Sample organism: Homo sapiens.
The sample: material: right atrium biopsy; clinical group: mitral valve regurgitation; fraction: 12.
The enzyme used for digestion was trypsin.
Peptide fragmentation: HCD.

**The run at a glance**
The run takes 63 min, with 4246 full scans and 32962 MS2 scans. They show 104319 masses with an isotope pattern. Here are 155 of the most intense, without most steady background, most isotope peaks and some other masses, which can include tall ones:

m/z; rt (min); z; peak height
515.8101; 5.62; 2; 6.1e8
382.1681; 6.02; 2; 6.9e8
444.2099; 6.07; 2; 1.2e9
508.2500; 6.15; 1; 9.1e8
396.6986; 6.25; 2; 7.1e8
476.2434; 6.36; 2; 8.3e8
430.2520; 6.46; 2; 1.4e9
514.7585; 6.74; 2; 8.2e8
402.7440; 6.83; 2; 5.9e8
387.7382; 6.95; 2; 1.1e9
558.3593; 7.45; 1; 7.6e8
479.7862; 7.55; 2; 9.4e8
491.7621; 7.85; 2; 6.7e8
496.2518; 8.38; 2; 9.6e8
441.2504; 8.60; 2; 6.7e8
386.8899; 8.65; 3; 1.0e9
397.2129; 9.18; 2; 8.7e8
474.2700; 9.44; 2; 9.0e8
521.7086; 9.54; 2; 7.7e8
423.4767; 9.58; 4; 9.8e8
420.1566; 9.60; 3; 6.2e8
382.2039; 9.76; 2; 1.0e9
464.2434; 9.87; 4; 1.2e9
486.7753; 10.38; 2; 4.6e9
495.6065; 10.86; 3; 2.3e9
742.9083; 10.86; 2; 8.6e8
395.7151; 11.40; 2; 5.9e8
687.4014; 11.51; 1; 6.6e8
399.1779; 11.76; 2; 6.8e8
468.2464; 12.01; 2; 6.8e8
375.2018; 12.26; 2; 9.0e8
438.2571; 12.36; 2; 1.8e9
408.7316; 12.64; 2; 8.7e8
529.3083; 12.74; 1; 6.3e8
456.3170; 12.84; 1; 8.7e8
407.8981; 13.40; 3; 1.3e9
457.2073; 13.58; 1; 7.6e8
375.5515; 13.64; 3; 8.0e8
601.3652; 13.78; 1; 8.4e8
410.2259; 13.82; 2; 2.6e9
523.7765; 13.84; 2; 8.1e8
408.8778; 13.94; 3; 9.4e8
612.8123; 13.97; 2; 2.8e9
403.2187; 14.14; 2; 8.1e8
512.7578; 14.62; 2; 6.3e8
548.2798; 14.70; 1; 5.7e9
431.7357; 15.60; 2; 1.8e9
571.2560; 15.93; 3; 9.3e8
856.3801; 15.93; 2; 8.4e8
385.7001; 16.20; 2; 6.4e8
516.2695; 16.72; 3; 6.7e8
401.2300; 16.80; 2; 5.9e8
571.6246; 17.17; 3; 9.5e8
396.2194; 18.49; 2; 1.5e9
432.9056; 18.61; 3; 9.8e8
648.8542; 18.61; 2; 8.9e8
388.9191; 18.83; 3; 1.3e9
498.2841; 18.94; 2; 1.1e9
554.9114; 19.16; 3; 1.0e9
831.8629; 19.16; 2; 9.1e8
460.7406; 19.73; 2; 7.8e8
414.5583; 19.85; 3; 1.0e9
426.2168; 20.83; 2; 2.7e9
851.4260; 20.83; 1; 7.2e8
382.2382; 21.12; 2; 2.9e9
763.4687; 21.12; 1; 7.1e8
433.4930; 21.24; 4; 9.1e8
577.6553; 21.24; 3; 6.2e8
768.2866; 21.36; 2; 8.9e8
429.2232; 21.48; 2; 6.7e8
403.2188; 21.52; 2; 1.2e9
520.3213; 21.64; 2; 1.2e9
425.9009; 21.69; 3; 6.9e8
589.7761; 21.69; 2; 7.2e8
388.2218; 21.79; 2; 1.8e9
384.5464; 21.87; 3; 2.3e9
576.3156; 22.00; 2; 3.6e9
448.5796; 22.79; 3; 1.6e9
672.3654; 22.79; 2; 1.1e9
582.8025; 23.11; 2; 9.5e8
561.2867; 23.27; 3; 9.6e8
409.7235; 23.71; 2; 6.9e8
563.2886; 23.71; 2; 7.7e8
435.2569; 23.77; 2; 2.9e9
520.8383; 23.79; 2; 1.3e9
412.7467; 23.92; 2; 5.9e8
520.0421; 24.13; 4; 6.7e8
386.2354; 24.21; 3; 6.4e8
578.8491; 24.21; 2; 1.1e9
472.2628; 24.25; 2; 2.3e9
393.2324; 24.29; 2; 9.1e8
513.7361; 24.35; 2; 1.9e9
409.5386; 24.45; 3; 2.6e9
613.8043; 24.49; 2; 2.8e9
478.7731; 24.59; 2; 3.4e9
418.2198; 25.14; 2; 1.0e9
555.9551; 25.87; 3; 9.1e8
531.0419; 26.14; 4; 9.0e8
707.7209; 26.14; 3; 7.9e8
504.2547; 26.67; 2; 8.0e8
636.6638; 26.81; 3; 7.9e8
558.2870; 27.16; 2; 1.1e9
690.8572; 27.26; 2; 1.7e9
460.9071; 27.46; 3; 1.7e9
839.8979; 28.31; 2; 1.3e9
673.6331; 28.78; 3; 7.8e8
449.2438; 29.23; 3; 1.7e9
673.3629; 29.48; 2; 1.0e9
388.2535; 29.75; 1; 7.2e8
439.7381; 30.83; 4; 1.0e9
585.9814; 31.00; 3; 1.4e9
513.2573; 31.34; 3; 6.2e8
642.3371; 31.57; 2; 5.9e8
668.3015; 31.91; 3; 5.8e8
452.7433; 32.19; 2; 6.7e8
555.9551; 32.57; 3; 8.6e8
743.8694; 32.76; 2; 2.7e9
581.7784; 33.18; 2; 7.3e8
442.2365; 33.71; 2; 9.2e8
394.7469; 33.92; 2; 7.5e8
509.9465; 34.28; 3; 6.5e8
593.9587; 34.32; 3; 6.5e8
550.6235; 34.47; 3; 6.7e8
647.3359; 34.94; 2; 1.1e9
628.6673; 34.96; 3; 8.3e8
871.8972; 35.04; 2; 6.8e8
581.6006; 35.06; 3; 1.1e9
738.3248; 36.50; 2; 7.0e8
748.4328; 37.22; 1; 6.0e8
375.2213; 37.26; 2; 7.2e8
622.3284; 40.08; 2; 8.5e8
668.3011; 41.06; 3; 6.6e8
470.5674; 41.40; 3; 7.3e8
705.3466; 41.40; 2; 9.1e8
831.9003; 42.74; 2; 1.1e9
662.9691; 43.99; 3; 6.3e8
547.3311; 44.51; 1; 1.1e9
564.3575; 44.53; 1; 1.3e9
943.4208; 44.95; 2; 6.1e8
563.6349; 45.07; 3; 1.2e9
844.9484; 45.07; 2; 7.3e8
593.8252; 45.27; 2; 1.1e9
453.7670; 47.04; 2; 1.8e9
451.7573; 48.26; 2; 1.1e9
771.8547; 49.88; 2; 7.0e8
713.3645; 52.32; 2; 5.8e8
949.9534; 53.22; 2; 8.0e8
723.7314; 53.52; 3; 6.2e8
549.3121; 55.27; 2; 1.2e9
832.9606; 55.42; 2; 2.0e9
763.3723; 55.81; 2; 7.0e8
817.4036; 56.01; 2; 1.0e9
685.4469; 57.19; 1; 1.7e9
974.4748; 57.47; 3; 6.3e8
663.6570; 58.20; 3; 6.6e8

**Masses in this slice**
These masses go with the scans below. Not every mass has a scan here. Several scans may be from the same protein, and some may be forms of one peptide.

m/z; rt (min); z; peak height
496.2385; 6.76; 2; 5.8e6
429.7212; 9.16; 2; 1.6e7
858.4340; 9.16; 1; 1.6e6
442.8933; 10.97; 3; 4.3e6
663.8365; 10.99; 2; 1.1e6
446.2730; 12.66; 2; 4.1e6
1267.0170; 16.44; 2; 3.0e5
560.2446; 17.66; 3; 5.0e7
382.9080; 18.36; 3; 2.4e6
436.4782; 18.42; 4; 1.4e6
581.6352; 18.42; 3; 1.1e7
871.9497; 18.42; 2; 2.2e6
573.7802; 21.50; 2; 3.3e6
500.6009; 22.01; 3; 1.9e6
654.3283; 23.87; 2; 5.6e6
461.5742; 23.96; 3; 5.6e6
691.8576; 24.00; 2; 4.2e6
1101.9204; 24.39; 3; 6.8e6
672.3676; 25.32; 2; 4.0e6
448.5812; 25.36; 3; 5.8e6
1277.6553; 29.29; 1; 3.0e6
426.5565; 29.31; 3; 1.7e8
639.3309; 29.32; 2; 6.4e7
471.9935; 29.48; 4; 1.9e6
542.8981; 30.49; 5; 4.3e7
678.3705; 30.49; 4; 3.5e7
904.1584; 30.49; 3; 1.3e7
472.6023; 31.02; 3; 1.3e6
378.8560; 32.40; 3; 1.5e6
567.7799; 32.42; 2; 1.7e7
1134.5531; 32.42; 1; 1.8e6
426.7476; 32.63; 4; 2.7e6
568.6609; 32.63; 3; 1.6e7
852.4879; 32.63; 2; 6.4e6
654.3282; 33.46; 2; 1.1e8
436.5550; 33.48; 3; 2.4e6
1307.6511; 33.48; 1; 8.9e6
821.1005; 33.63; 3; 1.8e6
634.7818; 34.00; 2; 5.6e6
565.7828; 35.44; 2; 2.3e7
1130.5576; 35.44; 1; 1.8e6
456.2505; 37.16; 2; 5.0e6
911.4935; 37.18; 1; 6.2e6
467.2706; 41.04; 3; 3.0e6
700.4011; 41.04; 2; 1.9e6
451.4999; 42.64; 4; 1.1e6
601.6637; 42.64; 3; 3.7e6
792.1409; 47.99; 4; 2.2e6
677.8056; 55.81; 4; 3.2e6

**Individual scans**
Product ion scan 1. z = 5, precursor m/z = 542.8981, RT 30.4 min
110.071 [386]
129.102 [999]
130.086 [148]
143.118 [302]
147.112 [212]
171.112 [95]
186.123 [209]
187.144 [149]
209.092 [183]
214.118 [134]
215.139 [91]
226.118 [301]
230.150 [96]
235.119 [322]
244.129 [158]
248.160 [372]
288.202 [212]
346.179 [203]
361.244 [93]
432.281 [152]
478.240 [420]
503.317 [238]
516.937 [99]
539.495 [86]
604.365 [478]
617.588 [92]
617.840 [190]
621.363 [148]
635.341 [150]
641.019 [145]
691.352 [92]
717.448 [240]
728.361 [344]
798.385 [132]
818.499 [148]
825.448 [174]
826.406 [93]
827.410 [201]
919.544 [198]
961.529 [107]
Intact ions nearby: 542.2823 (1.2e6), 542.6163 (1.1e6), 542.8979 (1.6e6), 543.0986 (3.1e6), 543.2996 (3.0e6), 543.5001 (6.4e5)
Assignment: DKPHVNVGTIGHVDHGKTTLTAAITK, confident
Fragment assignments:
147.112	y1
248.160	y2
361.244	y3
432.281	y4
503.317	y5
604.365	y6
717.448	y7
818.499	y8
919.544	y9
621.363	y12++
825.448	y16++
641.019	y19+++
244.129	b2
478.240	b4
691.352	b6
346.179	b6++
129.102	y1-H2O
130.086	y1-NH3
230.150	y2-H2O
226.118	b2-H2O
539.495	p-NH3^5
143.118	int IG-CO
171.112	int IG
186.123	int GK
187.144	int TI-CO
214.118	int VN
215.139	int TI
235.119	int PH
110.071	imm H

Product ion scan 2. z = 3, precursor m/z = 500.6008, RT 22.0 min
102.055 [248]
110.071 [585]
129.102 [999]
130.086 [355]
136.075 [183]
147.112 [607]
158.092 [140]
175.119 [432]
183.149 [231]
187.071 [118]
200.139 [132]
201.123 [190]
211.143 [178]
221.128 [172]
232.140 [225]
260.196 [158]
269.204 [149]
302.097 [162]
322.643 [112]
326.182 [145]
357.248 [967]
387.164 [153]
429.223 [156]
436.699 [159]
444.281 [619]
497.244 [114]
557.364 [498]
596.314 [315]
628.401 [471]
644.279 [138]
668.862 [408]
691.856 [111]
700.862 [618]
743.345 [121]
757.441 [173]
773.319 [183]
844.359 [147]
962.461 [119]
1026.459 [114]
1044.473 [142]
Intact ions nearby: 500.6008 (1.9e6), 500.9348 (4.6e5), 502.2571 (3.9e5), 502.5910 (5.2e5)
Assignment: VPRENM(+15.99)EAISPLK, confident
Fragment assignments:
147.112	y1
260.196	y2
357.248	y3
444.281	y4
557.364	y5
628.401	y6
757.441	y7
700.862	y12++
596.314	b5
743.345	b6
436.699	b7++
129.102	y1-H2O
130.086	y1-NH3
668.862	y12-CH4SO++
691.856	y12-H2O++
183.149	int PL-CO
201.123	int IS
211.143	int PL
497.244	int PREN
644.279	int PRENM(+15.99)
773.319	int PRENM(+15.99)E
102.055	imm E

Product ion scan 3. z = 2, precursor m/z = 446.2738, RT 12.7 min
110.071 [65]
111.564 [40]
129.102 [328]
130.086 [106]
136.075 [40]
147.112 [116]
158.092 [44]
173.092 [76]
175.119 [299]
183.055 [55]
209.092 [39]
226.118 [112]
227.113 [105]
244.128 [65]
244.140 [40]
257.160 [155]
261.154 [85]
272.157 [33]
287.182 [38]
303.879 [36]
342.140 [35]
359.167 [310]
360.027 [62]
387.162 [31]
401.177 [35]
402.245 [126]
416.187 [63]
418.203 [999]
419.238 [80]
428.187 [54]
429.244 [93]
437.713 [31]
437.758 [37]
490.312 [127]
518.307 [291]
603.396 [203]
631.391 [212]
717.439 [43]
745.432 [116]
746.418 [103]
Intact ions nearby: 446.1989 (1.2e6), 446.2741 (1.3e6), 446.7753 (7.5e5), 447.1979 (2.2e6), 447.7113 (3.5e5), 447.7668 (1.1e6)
Assignment: RVYVINK, tentative
Fragment assignments:
147.112	y1
261.154	y2
419.238	b3
518.307	b4
631.391	b5
745.432	b6
129.102	y1-H2O
130.086	y1-NH3
244.128	y2-NH3
490.312	a4
603.396	a5
717.439	a6
437.758	p-NH3++
136.075	imm Y

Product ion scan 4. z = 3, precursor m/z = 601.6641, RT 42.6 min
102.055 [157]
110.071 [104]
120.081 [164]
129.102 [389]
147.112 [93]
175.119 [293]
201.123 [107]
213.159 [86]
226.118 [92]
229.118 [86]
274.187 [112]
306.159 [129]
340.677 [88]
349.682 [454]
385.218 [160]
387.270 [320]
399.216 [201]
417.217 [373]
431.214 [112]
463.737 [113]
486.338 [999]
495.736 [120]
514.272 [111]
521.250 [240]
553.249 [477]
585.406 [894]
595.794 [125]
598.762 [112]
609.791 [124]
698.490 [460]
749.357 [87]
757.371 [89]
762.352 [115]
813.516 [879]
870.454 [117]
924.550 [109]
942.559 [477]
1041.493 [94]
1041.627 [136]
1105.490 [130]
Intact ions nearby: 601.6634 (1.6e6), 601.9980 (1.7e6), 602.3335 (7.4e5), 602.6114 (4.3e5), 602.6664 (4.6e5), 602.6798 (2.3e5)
Assignment: NKRDTM(+15.99)VEDLVVLVR, confident
Fragment assignments:
175.119	y1
274.187	y2
387.270	y3
486.338	y4
585.406	y5
698.490	y6
813.516	y7
942.559	y8
1041.627	y9
514.272	b4
762.352	b6
431.214	b7++
495.736	b8++
1105.490	b9
553.249	b9++
609.791	b10++
924.550	y8-H2O
226.118	b2-NH3
1041.493	b9-CH4SO
201.123	int VE-CO
213.159	int LV
229.118	int VE
102.055	imm E

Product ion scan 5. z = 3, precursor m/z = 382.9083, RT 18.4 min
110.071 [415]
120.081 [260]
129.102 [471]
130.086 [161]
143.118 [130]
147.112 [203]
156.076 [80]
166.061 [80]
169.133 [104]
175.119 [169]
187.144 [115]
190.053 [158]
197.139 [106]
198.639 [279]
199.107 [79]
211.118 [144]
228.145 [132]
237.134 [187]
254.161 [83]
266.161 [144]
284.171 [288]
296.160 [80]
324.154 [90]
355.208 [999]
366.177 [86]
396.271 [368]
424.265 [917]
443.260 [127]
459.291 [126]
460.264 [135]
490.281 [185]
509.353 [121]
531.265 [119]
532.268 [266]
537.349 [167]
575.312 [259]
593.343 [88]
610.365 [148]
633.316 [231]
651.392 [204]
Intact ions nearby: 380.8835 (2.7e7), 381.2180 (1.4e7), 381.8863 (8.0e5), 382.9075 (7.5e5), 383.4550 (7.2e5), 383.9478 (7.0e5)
Assignment: ARPVINIVHK, confident
Fragment assignments:
147.112	y1
284.171	y2
610.365	y5
228.145	b2
424.265	b4
537.349	b5
651.392	b6
129.102	y1-H2O
130.086	y1-NH3
266.161	y2-H2O
593.343	y5-NH3
211.118	b2-NH3
396.271	a4
509.353	a5
110.071	imm H

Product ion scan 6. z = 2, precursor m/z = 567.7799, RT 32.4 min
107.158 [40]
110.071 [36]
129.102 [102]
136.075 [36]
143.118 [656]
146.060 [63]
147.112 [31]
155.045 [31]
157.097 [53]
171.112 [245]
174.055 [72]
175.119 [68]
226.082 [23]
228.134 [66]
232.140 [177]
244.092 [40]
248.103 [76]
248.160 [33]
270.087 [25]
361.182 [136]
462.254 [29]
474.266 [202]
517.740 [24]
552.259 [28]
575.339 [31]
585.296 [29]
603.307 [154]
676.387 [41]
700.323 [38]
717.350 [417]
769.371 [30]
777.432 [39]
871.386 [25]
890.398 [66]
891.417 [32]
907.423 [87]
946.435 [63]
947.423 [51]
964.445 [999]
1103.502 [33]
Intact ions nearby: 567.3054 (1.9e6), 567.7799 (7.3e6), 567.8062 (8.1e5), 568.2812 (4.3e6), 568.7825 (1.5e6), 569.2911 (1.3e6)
Assignment: AVGW(+3.99)NELEGR, fairly confident
Fragment assignments:
175.119	y1
232.140	y2
361.182	y3
474.266	y4
603.307	y5
717.350	y6
907.423	y7
964.445	y8
171.112	b2
228.134	b3
585.296	y5-H2O
700.323	y6-NH3
890.398	y7-NH3
946.435	y8-H2O
947.423	y8-NH3
143.118	a2
129.102	int VG-CO
157.097	int VG
226.082	int NE-H2O
244.092	int NE
248.103	int GW(+3.99)

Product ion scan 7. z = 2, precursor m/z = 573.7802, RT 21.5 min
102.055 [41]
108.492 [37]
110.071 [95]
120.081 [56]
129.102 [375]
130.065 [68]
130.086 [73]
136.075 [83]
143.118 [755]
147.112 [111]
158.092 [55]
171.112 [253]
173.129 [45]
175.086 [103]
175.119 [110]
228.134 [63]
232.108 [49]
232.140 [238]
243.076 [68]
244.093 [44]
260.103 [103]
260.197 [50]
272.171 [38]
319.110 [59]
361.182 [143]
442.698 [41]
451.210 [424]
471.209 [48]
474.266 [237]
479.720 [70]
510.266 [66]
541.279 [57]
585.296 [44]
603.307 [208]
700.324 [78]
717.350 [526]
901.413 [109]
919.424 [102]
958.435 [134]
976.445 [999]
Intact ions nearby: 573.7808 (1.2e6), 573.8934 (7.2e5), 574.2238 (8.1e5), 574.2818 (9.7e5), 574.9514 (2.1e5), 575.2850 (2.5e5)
Relative to scan 6, the neutral mass is about 12.00 Da heavier. Recurring here: scan 6's b2, b3, y1, y2, y3, y4, y5 and y6. Moved by the same mass: scan 6's y7 to 919.424, y8 to 976.445.
Assignment: AVGW(+15.99)NELEGR, fairly confident
Fragment assignments:
175.119	y1
232.140	y2
361.182	y3
474.266	y4
603.307	y5
717.350	y6
919.424	y7
976.445	y8
171.112	b2
228.134	b3
158.092	y1-NH3
585.296	y5-H2O
700.324	y6-NH3
901.413	y7-H2O
451.210	y7-H2O++
958.435	y8-H2O
479.720	y8-H2O++
143.118	a2
232.108	int GW(+15.99)-CO
244.093	int NE
260.103	int GW(+15.99)
102.055	imm E

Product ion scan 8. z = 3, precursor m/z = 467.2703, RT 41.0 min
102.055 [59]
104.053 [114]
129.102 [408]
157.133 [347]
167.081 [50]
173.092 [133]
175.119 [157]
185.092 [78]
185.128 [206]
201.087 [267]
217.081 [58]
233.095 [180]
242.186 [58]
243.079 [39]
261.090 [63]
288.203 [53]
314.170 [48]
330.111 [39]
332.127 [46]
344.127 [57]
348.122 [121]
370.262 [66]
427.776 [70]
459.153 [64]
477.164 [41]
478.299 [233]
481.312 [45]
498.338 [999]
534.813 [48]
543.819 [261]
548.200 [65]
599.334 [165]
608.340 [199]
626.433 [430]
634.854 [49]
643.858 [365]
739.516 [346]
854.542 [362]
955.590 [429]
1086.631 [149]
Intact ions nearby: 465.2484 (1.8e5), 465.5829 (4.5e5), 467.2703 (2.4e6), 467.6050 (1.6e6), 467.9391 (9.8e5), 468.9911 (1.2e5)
Assignment: IAEMTDIKPILR, confident
Fragment assignments:
175.119	y1
288.203	y2
498.338	y4
626.433	y5
739.516	y6
370.262	y6++
854.542	y7
427.776	y7++
955.590	y8
478.299	y8++
1086.631	y9
543.819	y9++
608.340	y10++
643.858	y11++
185.128	b2
314.170	b3
481.312	y4-NH3
534.813	y9-H2O++
599.334	y10-H2O++
634.854	y11-H2O++
157.133	a2
173.092	int AE-CO
201.087	int AE
217.081	int TD
233.095	int MT
242.186	int IK
243.079	int EM-H2O
261.090	int EM
330.111	int MTD-H2O
332.127	int AEM
348.122	int MTD
477.164	int EMTD
102.055	imm E
104.053	imm M

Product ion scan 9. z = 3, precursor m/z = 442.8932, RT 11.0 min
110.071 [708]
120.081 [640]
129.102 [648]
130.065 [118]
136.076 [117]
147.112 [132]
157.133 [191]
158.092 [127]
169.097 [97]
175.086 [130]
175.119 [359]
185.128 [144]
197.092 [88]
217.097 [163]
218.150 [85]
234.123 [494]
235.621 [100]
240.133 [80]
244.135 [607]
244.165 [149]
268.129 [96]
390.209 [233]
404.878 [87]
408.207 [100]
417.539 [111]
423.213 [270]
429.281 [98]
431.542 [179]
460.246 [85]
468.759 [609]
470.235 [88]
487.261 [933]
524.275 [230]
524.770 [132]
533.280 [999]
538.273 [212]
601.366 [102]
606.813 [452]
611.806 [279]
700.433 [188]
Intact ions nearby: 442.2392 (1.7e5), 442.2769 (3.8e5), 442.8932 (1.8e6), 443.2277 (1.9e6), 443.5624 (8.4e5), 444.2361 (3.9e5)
Assignment: NFEGRVHPNTR, confident
Fragment assignments:
175.119	y1
390.209	y3
487.261	y4
244.135	y4++
468.759	y8++
533.280	y9++
606.813	y10++
404.878	y10+++
158.092	y1-NH3
470.235	y4-NH3
235.621	y4-NH3++
460.246	y8-NH3++
524.275	y9-H2O++
524.770	y9-NH3++
234.123	a2
110.071	imm H
120.081	imm F

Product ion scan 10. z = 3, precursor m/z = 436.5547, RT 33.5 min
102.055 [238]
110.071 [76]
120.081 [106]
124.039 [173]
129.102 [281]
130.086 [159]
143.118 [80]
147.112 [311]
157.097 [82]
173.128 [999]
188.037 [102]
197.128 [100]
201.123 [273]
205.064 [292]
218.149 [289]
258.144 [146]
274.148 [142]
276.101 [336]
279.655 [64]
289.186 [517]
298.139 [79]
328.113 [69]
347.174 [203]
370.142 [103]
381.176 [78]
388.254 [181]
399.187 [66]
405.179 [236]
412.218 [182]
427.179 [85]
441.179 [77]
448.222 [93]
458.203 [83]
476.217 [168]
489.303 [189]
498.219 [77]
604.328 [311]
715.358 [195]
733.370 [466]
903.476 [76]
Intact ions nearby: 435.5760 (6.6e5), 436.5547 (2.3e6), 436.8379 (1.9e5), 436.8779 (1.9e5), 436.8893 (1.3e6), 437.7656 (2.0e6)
Assignment: SLGM(+15.99)AVEDTVAAK, confident
Fragment assignments:
147.112	y1
218.149	y2
289.186	y3
388.254	y4
489.303	y5
604.328	y6
733.370	y7
903.476	y9
201.123	b2
258.144	b3
405.179	b4
476.217	b5
129.102	y1-H2O
130.086	y1-NH3
715.358	y7-H2O
412.218	b5-CH4SO
458.203	b5-H2O
173.128	a2
448.222	a5
205.064	int GM(+15.99)
276.101	int GM(+15.99)A
102.055	imm E

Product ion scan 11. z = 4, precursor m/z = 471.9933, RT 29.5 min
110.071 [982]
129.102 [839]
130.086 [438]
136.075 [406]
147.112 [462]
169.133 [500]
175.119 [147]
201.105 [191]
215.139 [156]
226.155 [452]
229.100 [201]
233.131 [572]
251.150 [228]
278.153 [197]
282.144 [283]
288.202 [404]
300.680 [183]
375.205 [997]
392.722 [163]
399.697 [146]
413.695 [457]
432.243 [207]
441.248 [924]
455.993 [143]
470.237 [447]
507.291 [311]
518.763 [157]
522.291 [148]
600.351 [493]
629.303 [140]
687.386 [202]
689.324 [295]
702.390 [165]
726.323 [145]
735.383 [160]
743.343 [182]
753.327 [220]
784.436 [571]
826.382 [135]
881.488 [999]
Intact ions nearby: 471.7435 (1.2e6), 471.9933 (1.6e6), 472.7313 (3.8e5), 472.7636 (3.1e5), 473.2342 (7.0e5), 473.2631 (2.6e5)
Assignment: no confident match

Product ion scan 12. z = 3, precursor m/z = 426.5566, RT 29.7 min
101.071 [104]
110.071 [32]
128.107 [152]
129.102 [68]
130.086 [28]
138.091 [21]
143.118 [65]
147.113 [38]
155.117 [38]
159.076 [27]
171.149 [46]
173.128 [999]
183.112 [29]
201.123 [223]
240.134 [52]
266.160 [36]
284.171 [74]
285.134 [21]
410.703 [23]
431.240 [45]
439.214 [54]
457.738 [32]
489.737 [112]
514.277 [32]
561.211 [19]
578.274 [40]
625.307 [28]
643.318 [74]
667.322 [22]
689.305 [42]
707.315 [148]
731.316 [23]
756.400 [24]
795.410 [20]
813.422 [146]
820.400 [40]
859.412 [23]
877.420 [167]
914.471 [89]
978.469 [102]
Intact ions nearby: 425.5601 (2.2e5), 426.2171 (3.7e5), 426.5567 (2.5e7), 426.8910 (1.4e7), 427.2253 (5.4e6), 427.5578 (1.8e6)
Assignment: TVVTGIEM(+15.99)FHK, confident
Fragment assignments:
147.113	y1
284.171	y2
431.240	y3
578.274	y4
707.315	y5
820.400	y6
410.703	y6++
877.420	y7
439.214	y7++
978.469	y8
489.737	y8++
201.123	b2
129.102	y1-H2O
130.086	y1-NH3
266.160	y2-H2O
514.277	y4-CH4SO
643.318	y5-CH4SO
689.305	y5-H2O
756.400	y6-CH4SO
813.422	y7-CH4SO
859.412	y7-H2O
914.471	y8-CH4SO
457.738	y8-CH4SO++
183.112	b2-H2O
173.128	a2
159.076	int TG
285.134	int FH
561.211	int EM(+15.99)FH
110.071	imm H

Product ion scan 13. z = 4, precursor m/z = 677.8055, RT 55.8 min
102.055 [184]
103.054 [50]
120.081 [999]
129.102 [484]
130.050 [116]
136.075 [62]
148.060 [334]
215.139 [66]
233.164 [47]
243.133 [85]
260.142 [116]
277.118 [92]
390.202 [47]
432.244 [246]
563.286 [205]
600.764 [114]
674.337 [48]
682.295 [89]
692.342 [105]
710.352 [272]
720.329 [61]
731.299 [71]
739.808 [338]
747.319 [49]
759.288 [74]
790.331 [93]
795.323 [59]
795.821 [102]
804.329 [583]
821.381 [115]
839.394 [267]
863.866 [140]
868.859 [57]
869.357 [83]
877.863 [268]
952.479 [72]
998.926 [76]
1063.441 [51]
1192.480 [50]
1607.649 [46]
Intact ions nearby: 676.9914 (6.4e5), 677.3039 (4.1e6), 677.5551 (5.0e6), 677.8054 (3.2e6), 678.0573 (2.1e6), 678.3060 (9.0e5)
Assignment: unidentified

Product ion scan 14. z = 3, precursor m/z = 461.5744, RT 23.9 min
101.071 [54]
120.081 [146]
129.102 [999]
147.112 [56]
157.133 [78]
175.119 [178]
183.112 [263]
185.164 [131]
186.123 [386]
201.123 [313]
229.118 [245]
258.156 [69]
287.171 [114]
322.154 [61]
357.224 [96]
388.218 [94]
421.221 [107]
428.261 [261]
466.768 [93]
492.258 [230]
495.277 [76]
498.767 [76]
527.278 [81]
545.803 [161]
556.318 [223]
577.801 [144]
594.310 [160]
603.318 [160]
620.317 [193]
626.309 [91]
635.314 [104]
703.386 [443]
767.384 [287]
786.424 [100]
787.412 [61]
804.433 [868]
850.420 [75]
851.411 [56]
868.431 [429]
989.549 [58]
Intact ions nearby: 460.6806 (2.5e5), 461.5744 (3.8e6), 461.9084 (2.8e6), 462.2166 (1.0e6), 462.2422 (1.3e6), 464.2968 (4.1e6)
Assignment: LDTGKTFQAVM(+15.99)R, confident
Fragment assignments:
175.119	y1
322.154	y2
421.221	y3
492.258	y4
620.317	y5
767.384	y6
868.431	y7
498.767	y8++
527.278	y9++
577.801	y10++
635.314	y11++
229.118	b2
258.156	y2-CH4SO
357.224	y3-CH4SO
428.261	y4-CH4SO
556.318	y5-CH4SO
703.386	y6-CH4SO
804.433	y7-CH4SO
850.420	y7-H2O
851.411	y7-NH3
466.768	y8-CH4SO++
989.549	y9-CH4SO
495.277	y9-CH4SO++
545.803	y10-CH4SO++
603.318	y11-CH4SO++
626.309	y11-H2O++
201.123	a2
287.171	int TGK
388.218	int TGKT
101.071	imm Q
120.081	imm F

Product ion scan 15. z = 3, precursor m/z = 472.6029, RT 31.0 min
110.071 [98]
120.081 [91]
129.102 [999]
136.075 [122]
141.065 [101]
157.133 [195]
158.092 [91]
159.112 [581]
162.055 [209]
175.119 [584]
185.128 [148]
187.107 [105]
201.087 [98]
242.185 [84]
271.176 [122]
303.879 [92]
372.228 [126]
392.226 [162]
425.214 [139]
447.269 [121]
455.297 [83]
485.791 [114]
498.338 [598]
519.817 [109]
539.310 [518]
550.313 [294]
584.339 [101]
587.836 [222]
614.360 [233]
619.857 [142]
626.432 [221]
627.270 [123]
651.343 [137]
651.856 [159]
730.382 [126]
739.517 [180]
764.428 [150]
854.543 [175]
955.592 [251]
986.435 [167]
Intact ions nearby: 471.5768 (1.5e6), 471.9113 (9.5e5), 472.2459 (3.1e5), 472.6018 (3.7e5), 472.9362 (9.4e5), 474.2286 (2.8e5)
Relative to scan 8, this peptide measures about 16.00 Da heavier. Shared peaks include scan 8's b2, y1, y4, y5, y6, y7 and y8. Moved by the same mass, divided by the ion's charge: scan 8's y11++ to 651.856.
Assignment: IAEM(+15.99)TDIKPILR, confident
Fragment assignments:
175.119	y1
498.338	y4
626.432	y5
739.517	y6
854.543	y7
955.592	y8
651.856	y11++
185.128	b2
158.092	y1-NH3
271.176	y2-NH3
619.857	y11-CH4SO++
157.133	a2

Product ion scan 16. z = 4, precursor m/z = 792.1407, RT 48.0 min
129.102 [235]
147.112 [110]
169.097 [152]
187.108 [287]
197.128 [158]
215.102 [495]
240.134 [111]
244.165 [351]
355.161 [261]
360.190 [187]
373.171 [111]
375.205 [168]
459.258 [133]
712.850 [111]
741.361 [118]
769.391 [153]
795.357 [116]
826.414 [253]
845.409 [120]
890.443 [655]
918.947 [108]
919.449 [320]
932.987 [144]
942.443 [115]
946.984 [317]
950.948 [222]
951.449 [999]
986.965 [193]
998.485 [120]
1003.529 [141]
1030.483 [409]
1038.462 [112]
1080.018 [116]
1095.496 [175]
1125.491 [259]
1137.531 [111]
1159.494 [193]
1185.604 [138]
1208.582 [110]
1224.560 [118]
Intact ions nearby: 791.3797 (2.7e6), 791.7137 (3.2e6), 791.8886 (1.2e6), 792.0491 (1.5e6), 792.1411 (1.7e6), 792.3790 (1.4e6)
Assignment: none found

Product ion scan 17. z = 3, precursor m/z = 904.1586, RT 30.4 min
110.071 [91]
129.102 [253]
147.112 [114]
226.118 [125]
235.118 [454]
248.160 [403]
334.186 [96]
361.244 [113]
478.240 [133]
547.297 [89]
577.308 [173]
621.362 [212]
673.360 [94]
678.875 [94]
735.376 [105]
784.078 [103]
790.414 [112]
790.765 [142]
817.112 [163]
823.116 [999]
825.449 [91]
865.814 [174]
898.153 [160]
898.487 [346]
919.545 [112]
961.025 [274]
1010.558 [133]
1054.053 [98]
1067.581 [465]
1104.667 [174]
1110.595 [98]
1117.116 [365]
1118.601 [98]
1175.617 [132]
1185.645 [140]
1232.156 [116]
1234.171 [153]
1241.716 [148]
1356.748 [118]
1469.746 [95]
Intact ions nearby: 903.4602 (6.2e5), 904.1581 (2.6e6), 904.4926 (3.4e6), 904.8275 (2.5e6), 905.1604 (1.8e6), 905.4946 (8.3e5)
Same neutral mass as scan 1, at another charge and at about the same time. Shared peaks include scan 1's b4, y1, y2, y3, y9, y12++ and y16++.
Assignment: DKPHVNVGTIGHVDHGKTTLTAAITK, confident
Fragment assignments:
147.112	y1
248.160	y2
361.244	y3
919.545	y9
1104.667	y11
1241.716	y12
621.362	y12++
1356.748	y13
678.875	y13++
825.449	y16++
961.025	y19++
1010.558	y20++
1067.581	y21++
1117.116	y22++
1185.645	y23++
790.765	y23+++
1234.171	y24++
823.116	y24+++
865.814	y25+++
478.240	b4
577.308	b5
790.414	b7
1118.601	b11
1469.746	b14
735.376	b14++
1054.053	b20++
1175.617	b23++
1232.156	b24++
129.102	y1-H2O
226.118	b2-H2O
898.153	p-H2O+++
898.487	p-NH3+++
235.118	int PH
334.186	int PHV
547.297	int PHVNV
110.071	imm H

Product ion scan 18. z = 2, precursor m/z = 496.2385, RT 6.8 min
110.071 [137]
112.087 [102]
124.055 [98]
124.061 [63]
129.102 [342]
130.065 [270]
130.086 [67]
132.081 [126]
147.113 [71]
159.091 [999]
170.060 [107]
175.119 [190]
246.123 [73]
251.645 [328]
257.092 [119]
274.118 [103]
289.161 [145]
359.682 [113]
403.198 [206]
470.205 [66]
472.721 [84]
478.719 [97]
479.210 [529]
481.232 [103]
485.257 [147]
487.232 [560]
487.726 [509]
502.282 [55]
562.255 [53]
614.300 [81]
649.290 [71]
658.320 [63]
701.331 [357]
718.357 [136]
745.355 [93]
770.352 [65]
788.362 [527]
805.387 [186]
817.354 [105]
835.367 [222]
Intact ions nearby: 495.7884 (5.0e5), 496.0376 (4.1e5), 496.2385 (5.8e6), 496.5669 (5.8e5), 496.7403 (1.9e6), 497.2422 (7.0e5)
Assignment: WSSEGRGGR, confident
Fragment assignments:
175.119	y1
289.161	y3
502.282	y5
251.645	y5++
718.357	y7
359.682	y7++
805.387	y8
403.198	y8++
274.118	b2
817.354	b8
485.257	y5-NH3
614.300	y6-NH3
701.331	y7-NH3
788.362	y8-NH3
246.123	a2
487.232	p-H2O++
487.726	p-NH3++
112.087	imm R-NH3
159.091	imm W

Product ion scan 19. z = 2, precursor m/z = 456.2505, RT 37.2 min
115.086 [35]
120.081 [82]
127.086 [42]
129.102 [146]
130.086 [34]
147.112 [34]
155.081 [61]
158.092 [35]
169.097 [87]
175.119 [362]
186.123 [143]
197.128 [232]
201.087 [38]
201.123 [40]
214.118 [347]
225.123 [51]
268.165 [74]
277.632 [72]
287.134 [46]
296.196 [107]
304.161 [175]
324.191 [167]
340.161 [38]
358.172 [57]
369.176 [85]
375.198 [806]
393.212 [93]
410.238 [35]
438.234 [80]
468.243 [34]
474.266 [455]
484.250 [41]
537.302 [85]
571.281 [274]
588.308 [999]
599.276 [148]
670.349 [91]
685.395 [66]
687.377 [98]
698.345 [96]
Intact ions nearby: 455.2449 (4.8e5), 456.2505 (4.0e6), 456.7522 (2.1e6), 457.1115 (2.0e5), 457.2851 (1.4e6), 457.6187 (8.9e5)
Assignment: (-17.03)-QLVNVAER, confident
Fragment assignments:
175.119	y1
304.161	y2
375.198	y3
474.266	y4
588.308	y5
687.377	y6
225.123	b2
324.191	b3
438.234	b4
537.302	b5
158.092	y1-NH3
287.134	y2-NH3
358.172	y3-NH3
571.281	y5-NH3
670.349	y6-NH3
197.128	a2
296.196	a3
410.238	a4
186.123	int VN-CO
201.087	int AE
214.118	int VN

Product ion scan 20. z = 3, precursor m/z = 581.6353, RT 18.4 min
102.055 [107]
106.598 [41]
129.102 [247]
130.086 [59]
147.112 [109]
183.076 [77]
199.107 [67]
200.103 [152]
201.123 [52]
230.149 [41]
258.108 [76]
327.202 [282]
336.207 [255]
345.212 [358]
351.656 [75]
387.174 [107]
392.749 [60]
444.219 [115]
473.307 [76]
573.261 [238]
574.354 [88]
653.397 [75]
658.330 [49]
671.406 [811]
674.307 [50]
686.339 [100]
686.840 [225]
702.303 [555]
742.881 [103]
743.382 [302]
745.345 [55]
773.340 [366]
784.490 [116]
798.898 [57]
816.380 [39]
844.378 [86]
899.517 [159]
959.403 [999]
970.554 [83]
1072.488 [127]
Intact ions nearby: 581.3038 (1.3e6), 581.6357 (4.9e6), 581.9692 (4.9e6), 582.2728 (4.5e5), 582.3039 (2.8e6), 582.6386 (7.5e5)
Assignment: RSAEEEAADLPTKPTK, confident
Fragment assignments:
147.112	y1
345.212	y3
473.307	y4
574.354	y5
671.406	y6
336.207	y6++
784.490	y7
392.749	y7++
899.517	y8
970.554	y9
444.219	b4
573.261	b5
702.303	b6
351.656	b6++
773.340	b7
387.174	b7++
844.378	b8
959.403	b9
1072.488	b10
798.898	b15++
129.102	y1-H2O
130.086	y1-NH3
230.149	y2-H2O
327.202	y3-H2O
653.397	y6-H2O
674.307	a6
745.345	a7
816.380	a8
199.107	int PT
258.108	int AAD
102.055	imm E

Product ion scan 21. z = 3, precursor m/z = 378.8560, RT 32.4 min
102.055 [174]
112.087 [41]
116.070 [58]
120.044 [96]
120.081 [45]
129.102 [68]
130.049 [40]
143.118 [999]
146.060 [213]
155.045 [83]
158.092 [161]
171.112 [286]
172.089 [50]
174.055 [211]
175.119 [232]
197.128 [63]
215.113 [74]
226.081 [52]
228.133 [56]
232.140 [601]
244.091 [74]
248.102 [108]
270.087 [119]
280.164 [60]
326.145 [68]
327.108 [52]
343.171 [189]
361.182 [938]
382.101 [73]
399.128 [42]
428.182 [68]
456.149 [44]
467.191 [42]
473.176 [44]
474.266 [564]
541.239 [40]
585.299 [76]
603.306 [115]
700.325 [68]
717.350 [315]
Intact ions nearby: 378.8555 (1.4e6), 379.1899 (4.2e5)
Same neutral mass as scan 6, in a different charge state and at about the same time. The peaks in common include that scan's b2, b3, y1, y2, y3, y4, y5 and y6.
Assignment: AVGW(+3.99)NELEGR, fairly confident
Fragment assignments:
175.119	y1
232.140	y2
361.182	y3
474.266	y4
603.306	y5
717.350	y6
171.112	b2
228.133	b3
158.092	y1-NH3
215.113	y2-NH3
343.171	y3-H2O
172.089	y3-H2O++
585.299	y5-H2O
700.325	y6-NH3
143.118	a2
226.081	int NE-H2O
244.091	int NE
248.102	int GW(+3.99)
102.055	imm E
112.087	imm R-NH3

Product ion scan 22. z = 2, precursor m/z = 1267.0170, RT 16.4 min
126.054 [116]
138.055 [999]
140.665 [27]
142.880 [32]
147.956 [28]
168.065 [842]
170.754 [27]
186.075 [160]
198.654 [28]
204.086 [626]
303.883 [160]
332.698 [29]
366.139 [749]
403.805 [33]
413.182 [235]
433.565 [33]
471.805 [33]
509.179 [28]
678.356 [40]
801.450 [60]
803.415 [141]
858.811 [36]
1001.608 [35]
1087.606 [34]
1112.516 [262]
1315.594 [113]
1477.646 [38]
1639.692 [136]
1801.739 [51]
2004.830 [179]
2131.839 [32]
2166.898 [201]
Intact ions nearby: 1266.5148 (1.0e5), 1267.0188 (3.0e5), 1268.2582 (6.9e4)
Assignment: no peptide assigned

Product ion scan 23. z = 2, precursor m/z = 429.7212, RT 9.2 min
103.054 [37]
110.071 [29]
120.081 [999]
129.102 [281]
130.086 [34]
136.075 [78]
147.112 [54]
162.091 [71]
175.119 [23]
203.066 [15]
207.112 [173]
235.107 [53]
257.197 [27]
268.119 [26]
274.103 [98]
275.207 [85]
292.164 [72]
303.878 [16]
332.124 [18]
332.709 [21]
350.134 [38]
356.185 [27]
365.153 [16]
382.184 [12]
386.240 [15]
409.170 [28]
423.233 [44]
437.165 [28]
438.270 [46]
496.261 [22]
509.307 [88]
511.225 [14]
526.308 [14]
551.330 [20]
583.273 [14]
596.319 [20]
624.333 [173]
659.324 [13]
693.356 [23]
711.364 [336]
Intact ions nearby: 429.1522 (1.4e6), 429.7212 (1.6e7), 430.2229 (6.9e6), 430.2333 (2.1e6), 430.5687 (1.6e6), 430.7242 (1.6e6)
Assignment: FSDAYKK, confident
Fragment assignments:
147.112	y1
275.207	y2
438.270	y3
509.307	y4
624.333	y5
711.364	y6
356.185	y6++
235.107	b2
350.134	b3
129.102	y1-H2O
130.086	y1-NH3
257.197	y2-H2O
693.356	y6-H2O
332.124	b3-H2O
207.112	a2
203.066	int SD
274.103	int SDA
292.164	int YK
437.165	int SDAY
120.081	imm F
136.075	imm Y

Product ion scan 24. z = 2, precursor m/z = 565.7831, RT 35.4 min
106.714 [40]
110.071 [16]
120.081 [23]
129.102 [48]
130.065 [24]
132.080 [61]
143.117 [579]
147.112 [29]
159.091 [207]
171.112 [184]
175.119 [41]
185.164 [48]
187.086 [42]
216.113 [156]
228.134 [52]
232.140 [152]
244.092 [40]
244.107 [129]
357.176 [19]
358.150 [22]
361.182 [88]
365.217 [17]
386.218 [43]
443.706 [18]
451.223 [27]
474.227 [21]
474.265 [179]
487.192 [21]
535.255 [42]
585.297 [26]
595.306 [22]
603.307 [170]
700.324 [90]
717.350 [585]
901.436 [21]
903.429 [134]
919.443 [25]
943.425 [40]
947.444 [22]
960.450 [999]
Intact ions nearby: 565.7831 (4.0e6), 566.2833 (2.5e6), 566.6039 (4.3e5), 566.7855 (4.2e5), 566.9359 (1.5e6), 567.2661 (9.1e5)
Against scan 6, this peptide measures about 3.99 Da lighter. Shared peaks include that scan's b2, b3, y1, y2, y3, y4, y5 and y6. Moved by the same mass: that scan's y7 to 903.429, y8 to 960.450.
Assignment: AVGWNELEGR, confident
Fragment assignments:
175.119	y1
232.140	y2
361.182	y3
474.265	y4
603.307	y5
717.350	y6
903.429	y7
960.450	y8
171.112	b2
228.134	b3
585.297	y5-H2O
700.324	y6-NH3
443.706	y7-NH3++
943.425	y8-NH3
143.117	a2
216.113	int GW-CO
244.092	int NE
244.107	int GW
357.176	int NEL
358.150	int GWN
487.192	int GWNE
159.091	imm W

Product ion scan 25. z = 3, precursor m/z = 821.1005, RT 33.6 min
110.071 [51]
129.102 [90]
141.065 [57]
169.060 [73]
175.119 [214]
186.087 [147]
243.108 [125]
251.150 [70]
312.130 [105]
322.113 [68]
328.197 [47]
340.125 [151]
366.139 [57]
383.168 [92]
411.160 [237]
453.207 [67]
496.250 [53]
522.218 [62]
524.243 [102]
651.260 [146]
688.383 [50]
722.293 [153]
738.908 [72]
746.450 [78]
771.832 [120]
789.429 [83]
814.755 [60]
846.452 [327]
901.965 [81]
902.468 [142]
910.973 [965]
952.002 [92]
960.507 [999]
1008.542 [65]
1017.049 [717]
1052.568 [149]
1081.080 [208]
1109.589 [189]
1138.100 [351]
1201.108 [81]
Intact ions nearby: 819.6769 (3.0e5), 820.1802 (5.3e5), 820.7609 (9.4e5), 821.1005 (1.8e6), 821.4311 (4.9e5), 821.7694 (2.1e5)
Assignment: ANGGGALVENTTTGISRDTQTLKR selected as M+1, confident
Fragment assignments:
175.119	y1
746.450	y6
688.383	y12++
738.908	y13++
789.429	y14++
846.452	y15++
910.973	y16++
960.507	y17++
1017.049	y18++
1052.568	y19++
1081.080	y20++
1109.589	y21++
1138.100	y22++
186.087	b2
243.108	b3
901.965	y16-H2O++
902.468	y16-NH3++
952.002	y17-NH3++
1008.542	y18-NH3++
169.060	b2-NH3
340.125	b5-NH3
411.160	b6-NH3
524.243	b7-NH3
814.755	p-H2O+++

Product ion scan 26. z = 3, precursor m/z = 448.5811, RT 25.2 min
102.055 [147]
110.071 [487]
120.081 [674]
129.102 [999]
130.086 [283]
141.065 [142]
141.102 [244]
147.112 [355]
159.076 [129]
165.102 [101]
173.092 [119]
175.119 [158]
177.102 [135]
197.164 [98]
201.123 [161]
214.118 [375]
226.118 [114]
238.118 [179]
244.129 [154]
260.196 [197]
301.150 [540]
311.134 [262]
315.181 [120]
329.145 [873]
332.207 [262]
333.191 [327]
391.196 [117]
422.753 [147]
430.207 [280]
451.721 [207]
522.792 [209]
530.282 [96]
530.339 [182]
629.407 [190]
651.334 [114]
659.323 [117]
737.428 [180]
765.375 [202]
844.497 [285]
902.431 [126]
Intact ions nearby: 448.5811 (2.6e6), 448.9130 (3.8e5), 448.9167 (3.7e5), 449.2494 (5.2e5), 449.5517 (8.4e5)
Assignment: KLTVHNFDELK, confident
Fragment assignments:
147.112	y1
260.196	y2
651.334	y5
765.375	y6
902.431	y7
451.721	y7++
129.102	y1-H2O
130.086	y1-NH3
102.055	imm E
110.071	imm H
120.081	imm F

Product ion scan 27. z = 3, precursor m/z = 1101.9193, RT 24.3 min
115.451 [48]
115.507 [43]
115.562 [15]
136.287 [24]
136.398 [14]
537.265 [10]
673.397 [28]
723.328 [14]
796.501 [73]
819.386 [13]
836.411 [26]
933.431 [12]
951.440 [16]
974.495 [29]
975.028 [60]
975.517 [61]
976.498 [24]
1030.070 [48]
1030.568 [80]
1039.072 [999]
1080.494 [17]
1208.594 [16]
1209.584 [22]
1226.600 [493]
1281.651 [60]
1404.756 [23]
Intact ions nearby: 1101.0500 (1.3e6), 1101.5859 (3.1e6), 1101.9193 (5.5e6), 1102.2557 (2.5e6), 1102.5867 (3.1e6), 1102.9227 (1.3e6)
Assignment: APRAPRLMLC(+57.02)ALALMVAAGGC(+57.02)VVSAFNLDTR selected as M+2, tentative
Fragment assignments:
836.411	y7
1281.651	y11
976.498	y19++
819.386	y7-NH3
1404.756	b13-NH3

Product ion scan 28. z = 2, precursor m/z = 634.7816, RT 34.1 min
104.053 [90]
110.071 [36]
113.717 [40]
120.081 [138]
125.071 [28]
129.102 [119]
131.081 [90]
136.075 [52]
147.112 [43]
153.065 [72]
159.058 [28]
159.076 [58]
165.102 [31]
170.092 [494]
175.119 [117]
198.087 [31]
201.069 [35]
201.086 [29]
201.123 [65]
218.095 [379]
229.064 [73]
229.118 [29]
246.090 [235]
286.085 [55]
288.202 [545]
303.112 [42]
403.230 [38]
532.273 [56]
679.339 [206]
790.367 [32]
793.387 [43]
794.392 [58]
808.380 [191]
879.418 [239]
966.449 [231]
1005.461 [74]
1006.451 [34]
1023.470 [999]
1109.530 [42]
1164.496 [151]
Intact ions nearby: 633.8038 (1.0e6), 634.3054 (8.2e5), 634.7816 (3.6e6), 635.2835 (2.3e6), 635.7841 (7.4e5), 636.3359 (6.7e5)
Assignment: NMGSAEFEDIR, confident
Fragment assignments:
175.119	y1
288.202	y2
403.230	y3
532.273	y4
679.339	y5
808.380	y6
879.418	y7
966.449	y8
1023.470	y9
246.090	b2
303.112	b3
790.367	y6-H2O
1005.461	y9-H2O
1006.451	y9-NH3
229.064	b2-NH3
286.085	b3-NH3
218.095	a2
131.081	int SA-CO
159.076	int SA
201.086	int AE
201.123	int DI-CO
229.118	int DI
104.053	imm M
120.081	imm F

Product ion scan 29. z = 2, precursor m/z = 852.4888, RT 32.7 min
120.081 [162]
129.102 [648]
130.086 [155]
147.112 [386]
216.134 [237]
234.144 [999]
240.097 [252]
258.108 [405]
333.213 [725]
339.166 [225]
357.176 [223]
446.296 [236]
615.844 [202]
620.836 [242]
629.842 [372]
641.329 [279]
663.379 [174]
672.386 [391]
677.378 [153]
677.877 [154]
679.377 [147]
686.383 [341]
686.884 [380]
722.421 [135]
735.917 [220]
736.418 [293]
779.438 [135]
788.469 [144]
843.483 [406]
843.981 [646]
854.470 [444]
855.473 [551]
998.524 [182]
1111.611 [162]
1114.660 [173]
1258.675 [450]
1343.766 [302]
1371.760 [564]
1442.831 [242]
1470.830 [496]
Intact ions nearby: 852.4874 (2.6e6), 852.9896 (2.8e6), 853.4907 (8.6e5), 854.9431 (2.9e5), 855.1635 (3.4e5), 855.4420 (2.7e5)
Assignment: EQVVKREELFIVSK, confident
Fragment assignments:
147.112	y1
234.144	y2
333.213	y3
446.296	y4
258.108	b2
357.176	b3
998.524	b8
1111.611	b9
1258.675	b10
629.842	b10++
1371.760	b11
686.383	b11++
1470.830	b12
735.917	b12++
779.438	b13++
129.102	y1-H2O
130.086	y1-NH3
216.134	y2-H2O
240.097	b2-H2O
339.166	b3-H2O
620.836	b10-H2O++
677.378	b11-H2O++
677.877	b11-NH3++
1343.766	a11
1442.831	a12
843.483	p-H2O++
120.081	imm F
686.884	b11++ isotope
736.418	b12++ isotope
843.981	p-H2O++ isotope

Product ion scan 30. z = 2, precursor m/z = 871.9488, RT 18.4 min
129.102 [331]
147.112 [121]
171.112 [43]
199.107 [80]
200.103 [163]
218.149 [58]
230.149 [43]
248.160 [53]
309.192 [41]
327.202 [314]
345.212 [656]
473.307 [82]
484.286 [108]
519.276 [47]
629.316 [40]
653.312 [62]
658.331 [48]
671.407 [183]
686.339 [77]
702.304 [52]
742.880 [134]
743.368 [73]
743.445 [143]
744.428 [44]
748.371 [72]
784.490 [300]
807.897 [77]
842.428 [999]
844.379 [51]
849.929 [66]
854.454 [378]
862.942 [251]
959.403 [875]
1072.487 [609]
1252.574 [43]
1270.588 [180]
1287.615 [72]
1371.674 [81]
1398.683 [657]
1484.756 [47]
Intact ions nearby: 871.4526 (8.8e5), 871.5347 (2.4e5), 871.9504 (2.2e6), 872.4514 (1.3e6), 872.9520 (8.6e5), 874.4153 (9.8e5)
The same neutral mass as scan 20, at another charge and at about the same time. Recurring here: that scan's b8, b9, b10, y1, y3, y4, y6 and y7.
Assignment: RSAEEEAADLPTKPTK, confident
Fragment assignments:
147.112	y1
248.160	y2
345.212	y3
473.307	y4
671.407	y6
784.490	y7
702.304	b6
844.379	b8
959.403	b9
1072.487	b10
1270.588	b12
1398.683	b13
748.371	b14++
129.102	y1-H2O
230.149	y2-H2O
327.202	y3-H2O
1252.574	b12-H2O
862.942	p-H2O++
171.112	int PT-CO
199.107	int PT

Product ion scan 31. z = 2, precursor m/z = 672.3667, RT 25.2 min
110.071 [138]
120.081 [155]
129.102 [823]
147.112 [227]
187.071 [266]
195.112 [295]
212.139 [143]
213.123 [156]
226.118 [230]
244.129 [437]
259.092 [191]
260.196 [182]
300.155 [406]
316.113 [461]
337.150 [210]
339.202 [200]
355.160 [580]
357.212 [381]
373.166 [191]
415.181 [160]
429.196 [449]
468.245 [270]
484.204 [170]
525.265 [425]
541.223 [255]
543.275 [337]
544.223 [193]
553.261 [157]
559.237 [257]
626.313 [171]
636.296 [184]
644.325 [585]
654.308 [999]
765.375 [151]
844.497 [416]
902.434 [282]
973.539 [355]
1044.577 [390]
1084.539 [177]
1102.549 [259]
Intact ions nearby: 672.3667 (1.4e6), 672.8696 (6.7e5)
Same neutral mass as scan 26, in a different charge state and at about the same time. The peaks in common include scan 26's y1, y2, y6 and y7.
Assignment: KLTVHNFDELK, fairly confident; alternatively ADIAESQVNKLR, doubtful
Fragment assignments (best match):
147.112	y1
260.196	y2
765.375	y6
902.434	y7
1102.549	y9
1084.539	b9
129.102	y1-H2O
110.071	imm H
120.081	imm F

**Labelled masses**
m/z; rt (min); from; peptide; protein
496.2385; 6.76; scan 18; WSSEGRGGR; ADPRHL1
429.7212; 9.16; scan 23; FSDAYKK; COL6A6
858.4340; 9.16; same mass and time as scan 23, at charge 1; FSDAYKK; COL6A6
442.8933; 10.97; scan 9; NFEGRVHPNTR; ACO1
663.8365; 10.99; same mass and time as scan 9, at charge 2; NFEGRVHPNTR; ACO1
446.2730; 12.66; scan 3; RVYVINK (uncertain); MFAP2, if the peptide is right
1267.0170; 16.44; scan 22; not assigned; -
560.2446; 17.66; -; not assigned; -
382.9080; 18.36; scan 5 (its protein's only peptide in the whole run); ARPVINIVHK; ITGA3 (rests on one peptide)
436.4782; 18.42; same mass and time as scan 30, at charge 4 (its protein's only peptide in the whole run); RSAEEEAADLPTKPTK; PCNP (rests on one peptide)
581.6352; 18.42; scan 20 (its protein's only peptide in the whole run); RSAEEEAADLPTKPTK; PCNP (rests on one peptide)
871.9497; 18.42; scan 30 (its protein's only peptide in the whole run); RSAEEEAADLPTKPTK; PCNP (rests on one peptide)
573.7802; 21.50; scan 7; AVGW(+15.99)NELEGR; PCBD1
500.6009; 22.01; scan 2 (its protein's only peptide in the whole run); VPRENM(+15.99)EAISPLK; ACTL6A (rests on one peptide)
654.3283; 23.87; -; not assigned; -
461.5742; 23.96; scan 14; LDTGKTFQAVM(+15.99)R; ACO1
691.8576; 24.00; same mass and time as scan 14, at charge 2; LDTGKTFQAVM(+15.99)R; ACO1
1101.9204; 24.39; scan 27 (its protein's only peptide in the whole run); APRAPRLMLC(+57.02)ALALMVAAGGC(+57.02)VVSAFNLDTR selected as M+2 (only a guess); ITGA3, if the peptide is right (rests on one peptide)
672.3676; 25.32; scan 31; KLTVHNFDELK; COL6A6
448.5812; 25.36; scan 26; KLTVHNFDELK; COL6A6
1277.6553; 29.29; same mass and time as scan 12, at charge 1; TVVTGIEM(+15.99)FHK; TUFM
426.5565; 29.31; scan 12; TVVTGIEM(+15.99)FHK; TUFM
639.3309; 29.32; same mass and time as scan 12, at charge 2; TVVTGIEM(+15.99)FHK; TUFM
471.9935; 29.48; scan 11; not assigned; -
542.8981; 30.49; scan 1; DKPHVNVGTIGHVDHGKTTLTAAITK; TUFM
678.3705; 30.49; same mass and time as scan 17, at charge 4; DKPHVNVGTIGHVDHGKTTLTAAITK; TUFM
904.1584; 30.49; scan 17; DKPHVNVGTIGHVDHGKTTLTAAITK; TUFM
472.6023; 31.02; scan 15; IAEM(+15.99)TDIKPILR; PITRM1
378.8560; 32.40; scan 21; AVGW(+3.99)NELEGR; PCBD1
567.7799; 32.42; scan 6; AVGW(+3.99)NELEGR; PCBD1
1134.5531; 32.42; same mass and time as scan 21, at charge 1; AVGW(+3.99)NELEGR; PCBD1
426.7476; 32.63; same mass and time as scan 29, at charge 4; EQVVKREELFIVSK; AKR1B1
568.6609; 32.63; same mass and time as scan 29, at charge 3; EQVVKREELFIVSK; AKR1B1
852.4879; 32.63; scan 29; EQVVKREELFIVSK; AKR1B1
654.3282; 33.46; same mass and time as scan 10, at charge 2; SLGM(+15.99)AVEDTVAAK; CRYM
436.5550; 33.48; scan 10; SLGM(+15.99)AVEDTVAAK; CRYM
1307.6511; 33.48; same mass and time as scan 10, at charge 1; SLGM(+15.99)AVEDTVAAK; CRYM
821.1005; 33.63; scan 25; ANGGGALVENTTTGISRDTQTLKR selected as M+1; PTER
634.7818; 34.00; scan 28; NMGSAEFEDIR; COL6A6
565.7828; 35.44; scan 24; AVGWNELEGR; PCBD1
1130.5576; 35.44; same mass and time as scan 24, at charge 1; AVGWNELEGR; PCBD1
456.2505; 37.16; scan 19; (-17.03)-QLVNVAER; COL6A6
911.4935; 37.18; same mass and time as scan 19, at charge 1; (-17.03)-QLVNVAER; COL6A6
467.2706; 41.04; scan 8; IAEMTDIKPILR; PITRM1
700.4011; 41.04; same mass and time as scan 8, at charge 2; IAEMTDIKPILR; PITRM1
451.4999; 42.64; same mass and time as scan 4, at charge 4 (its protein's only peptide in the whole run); NKRDTM(+15.99)VEDLVVLVR; C8B (rests on one peptide)
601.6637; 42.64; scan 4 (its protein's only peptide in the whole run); NKRDTM(+15.99)VEDLVVLVR; C8B (rests on one peptide)
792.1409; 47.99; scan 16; not assigned; -
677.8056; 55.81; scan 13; not assigned; -

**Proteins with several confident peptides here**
- Scans 1, 12 and 17: 2 peptides of Elongation factor Tu, mitochondrial (TUFM, P49411). These scans cover residues 57-82 and 304-314 of its 455 residues.
- Scans 9 and 14: 2 peptides of Cytoplasmic aconitate hydratase (ACO1, P21399). These scans cover residues 537-547 and 853-864 of its 889 residues.
- Scans 19, 23, 26, 28 and 31: 4 peptides of Collagen alpha-6(VI) chain (COL6A6, A6NMZ7). These scans cover residues 1155-1165, 1374-1381, 1815-1821 and 1975-1985 of its 2263 residues.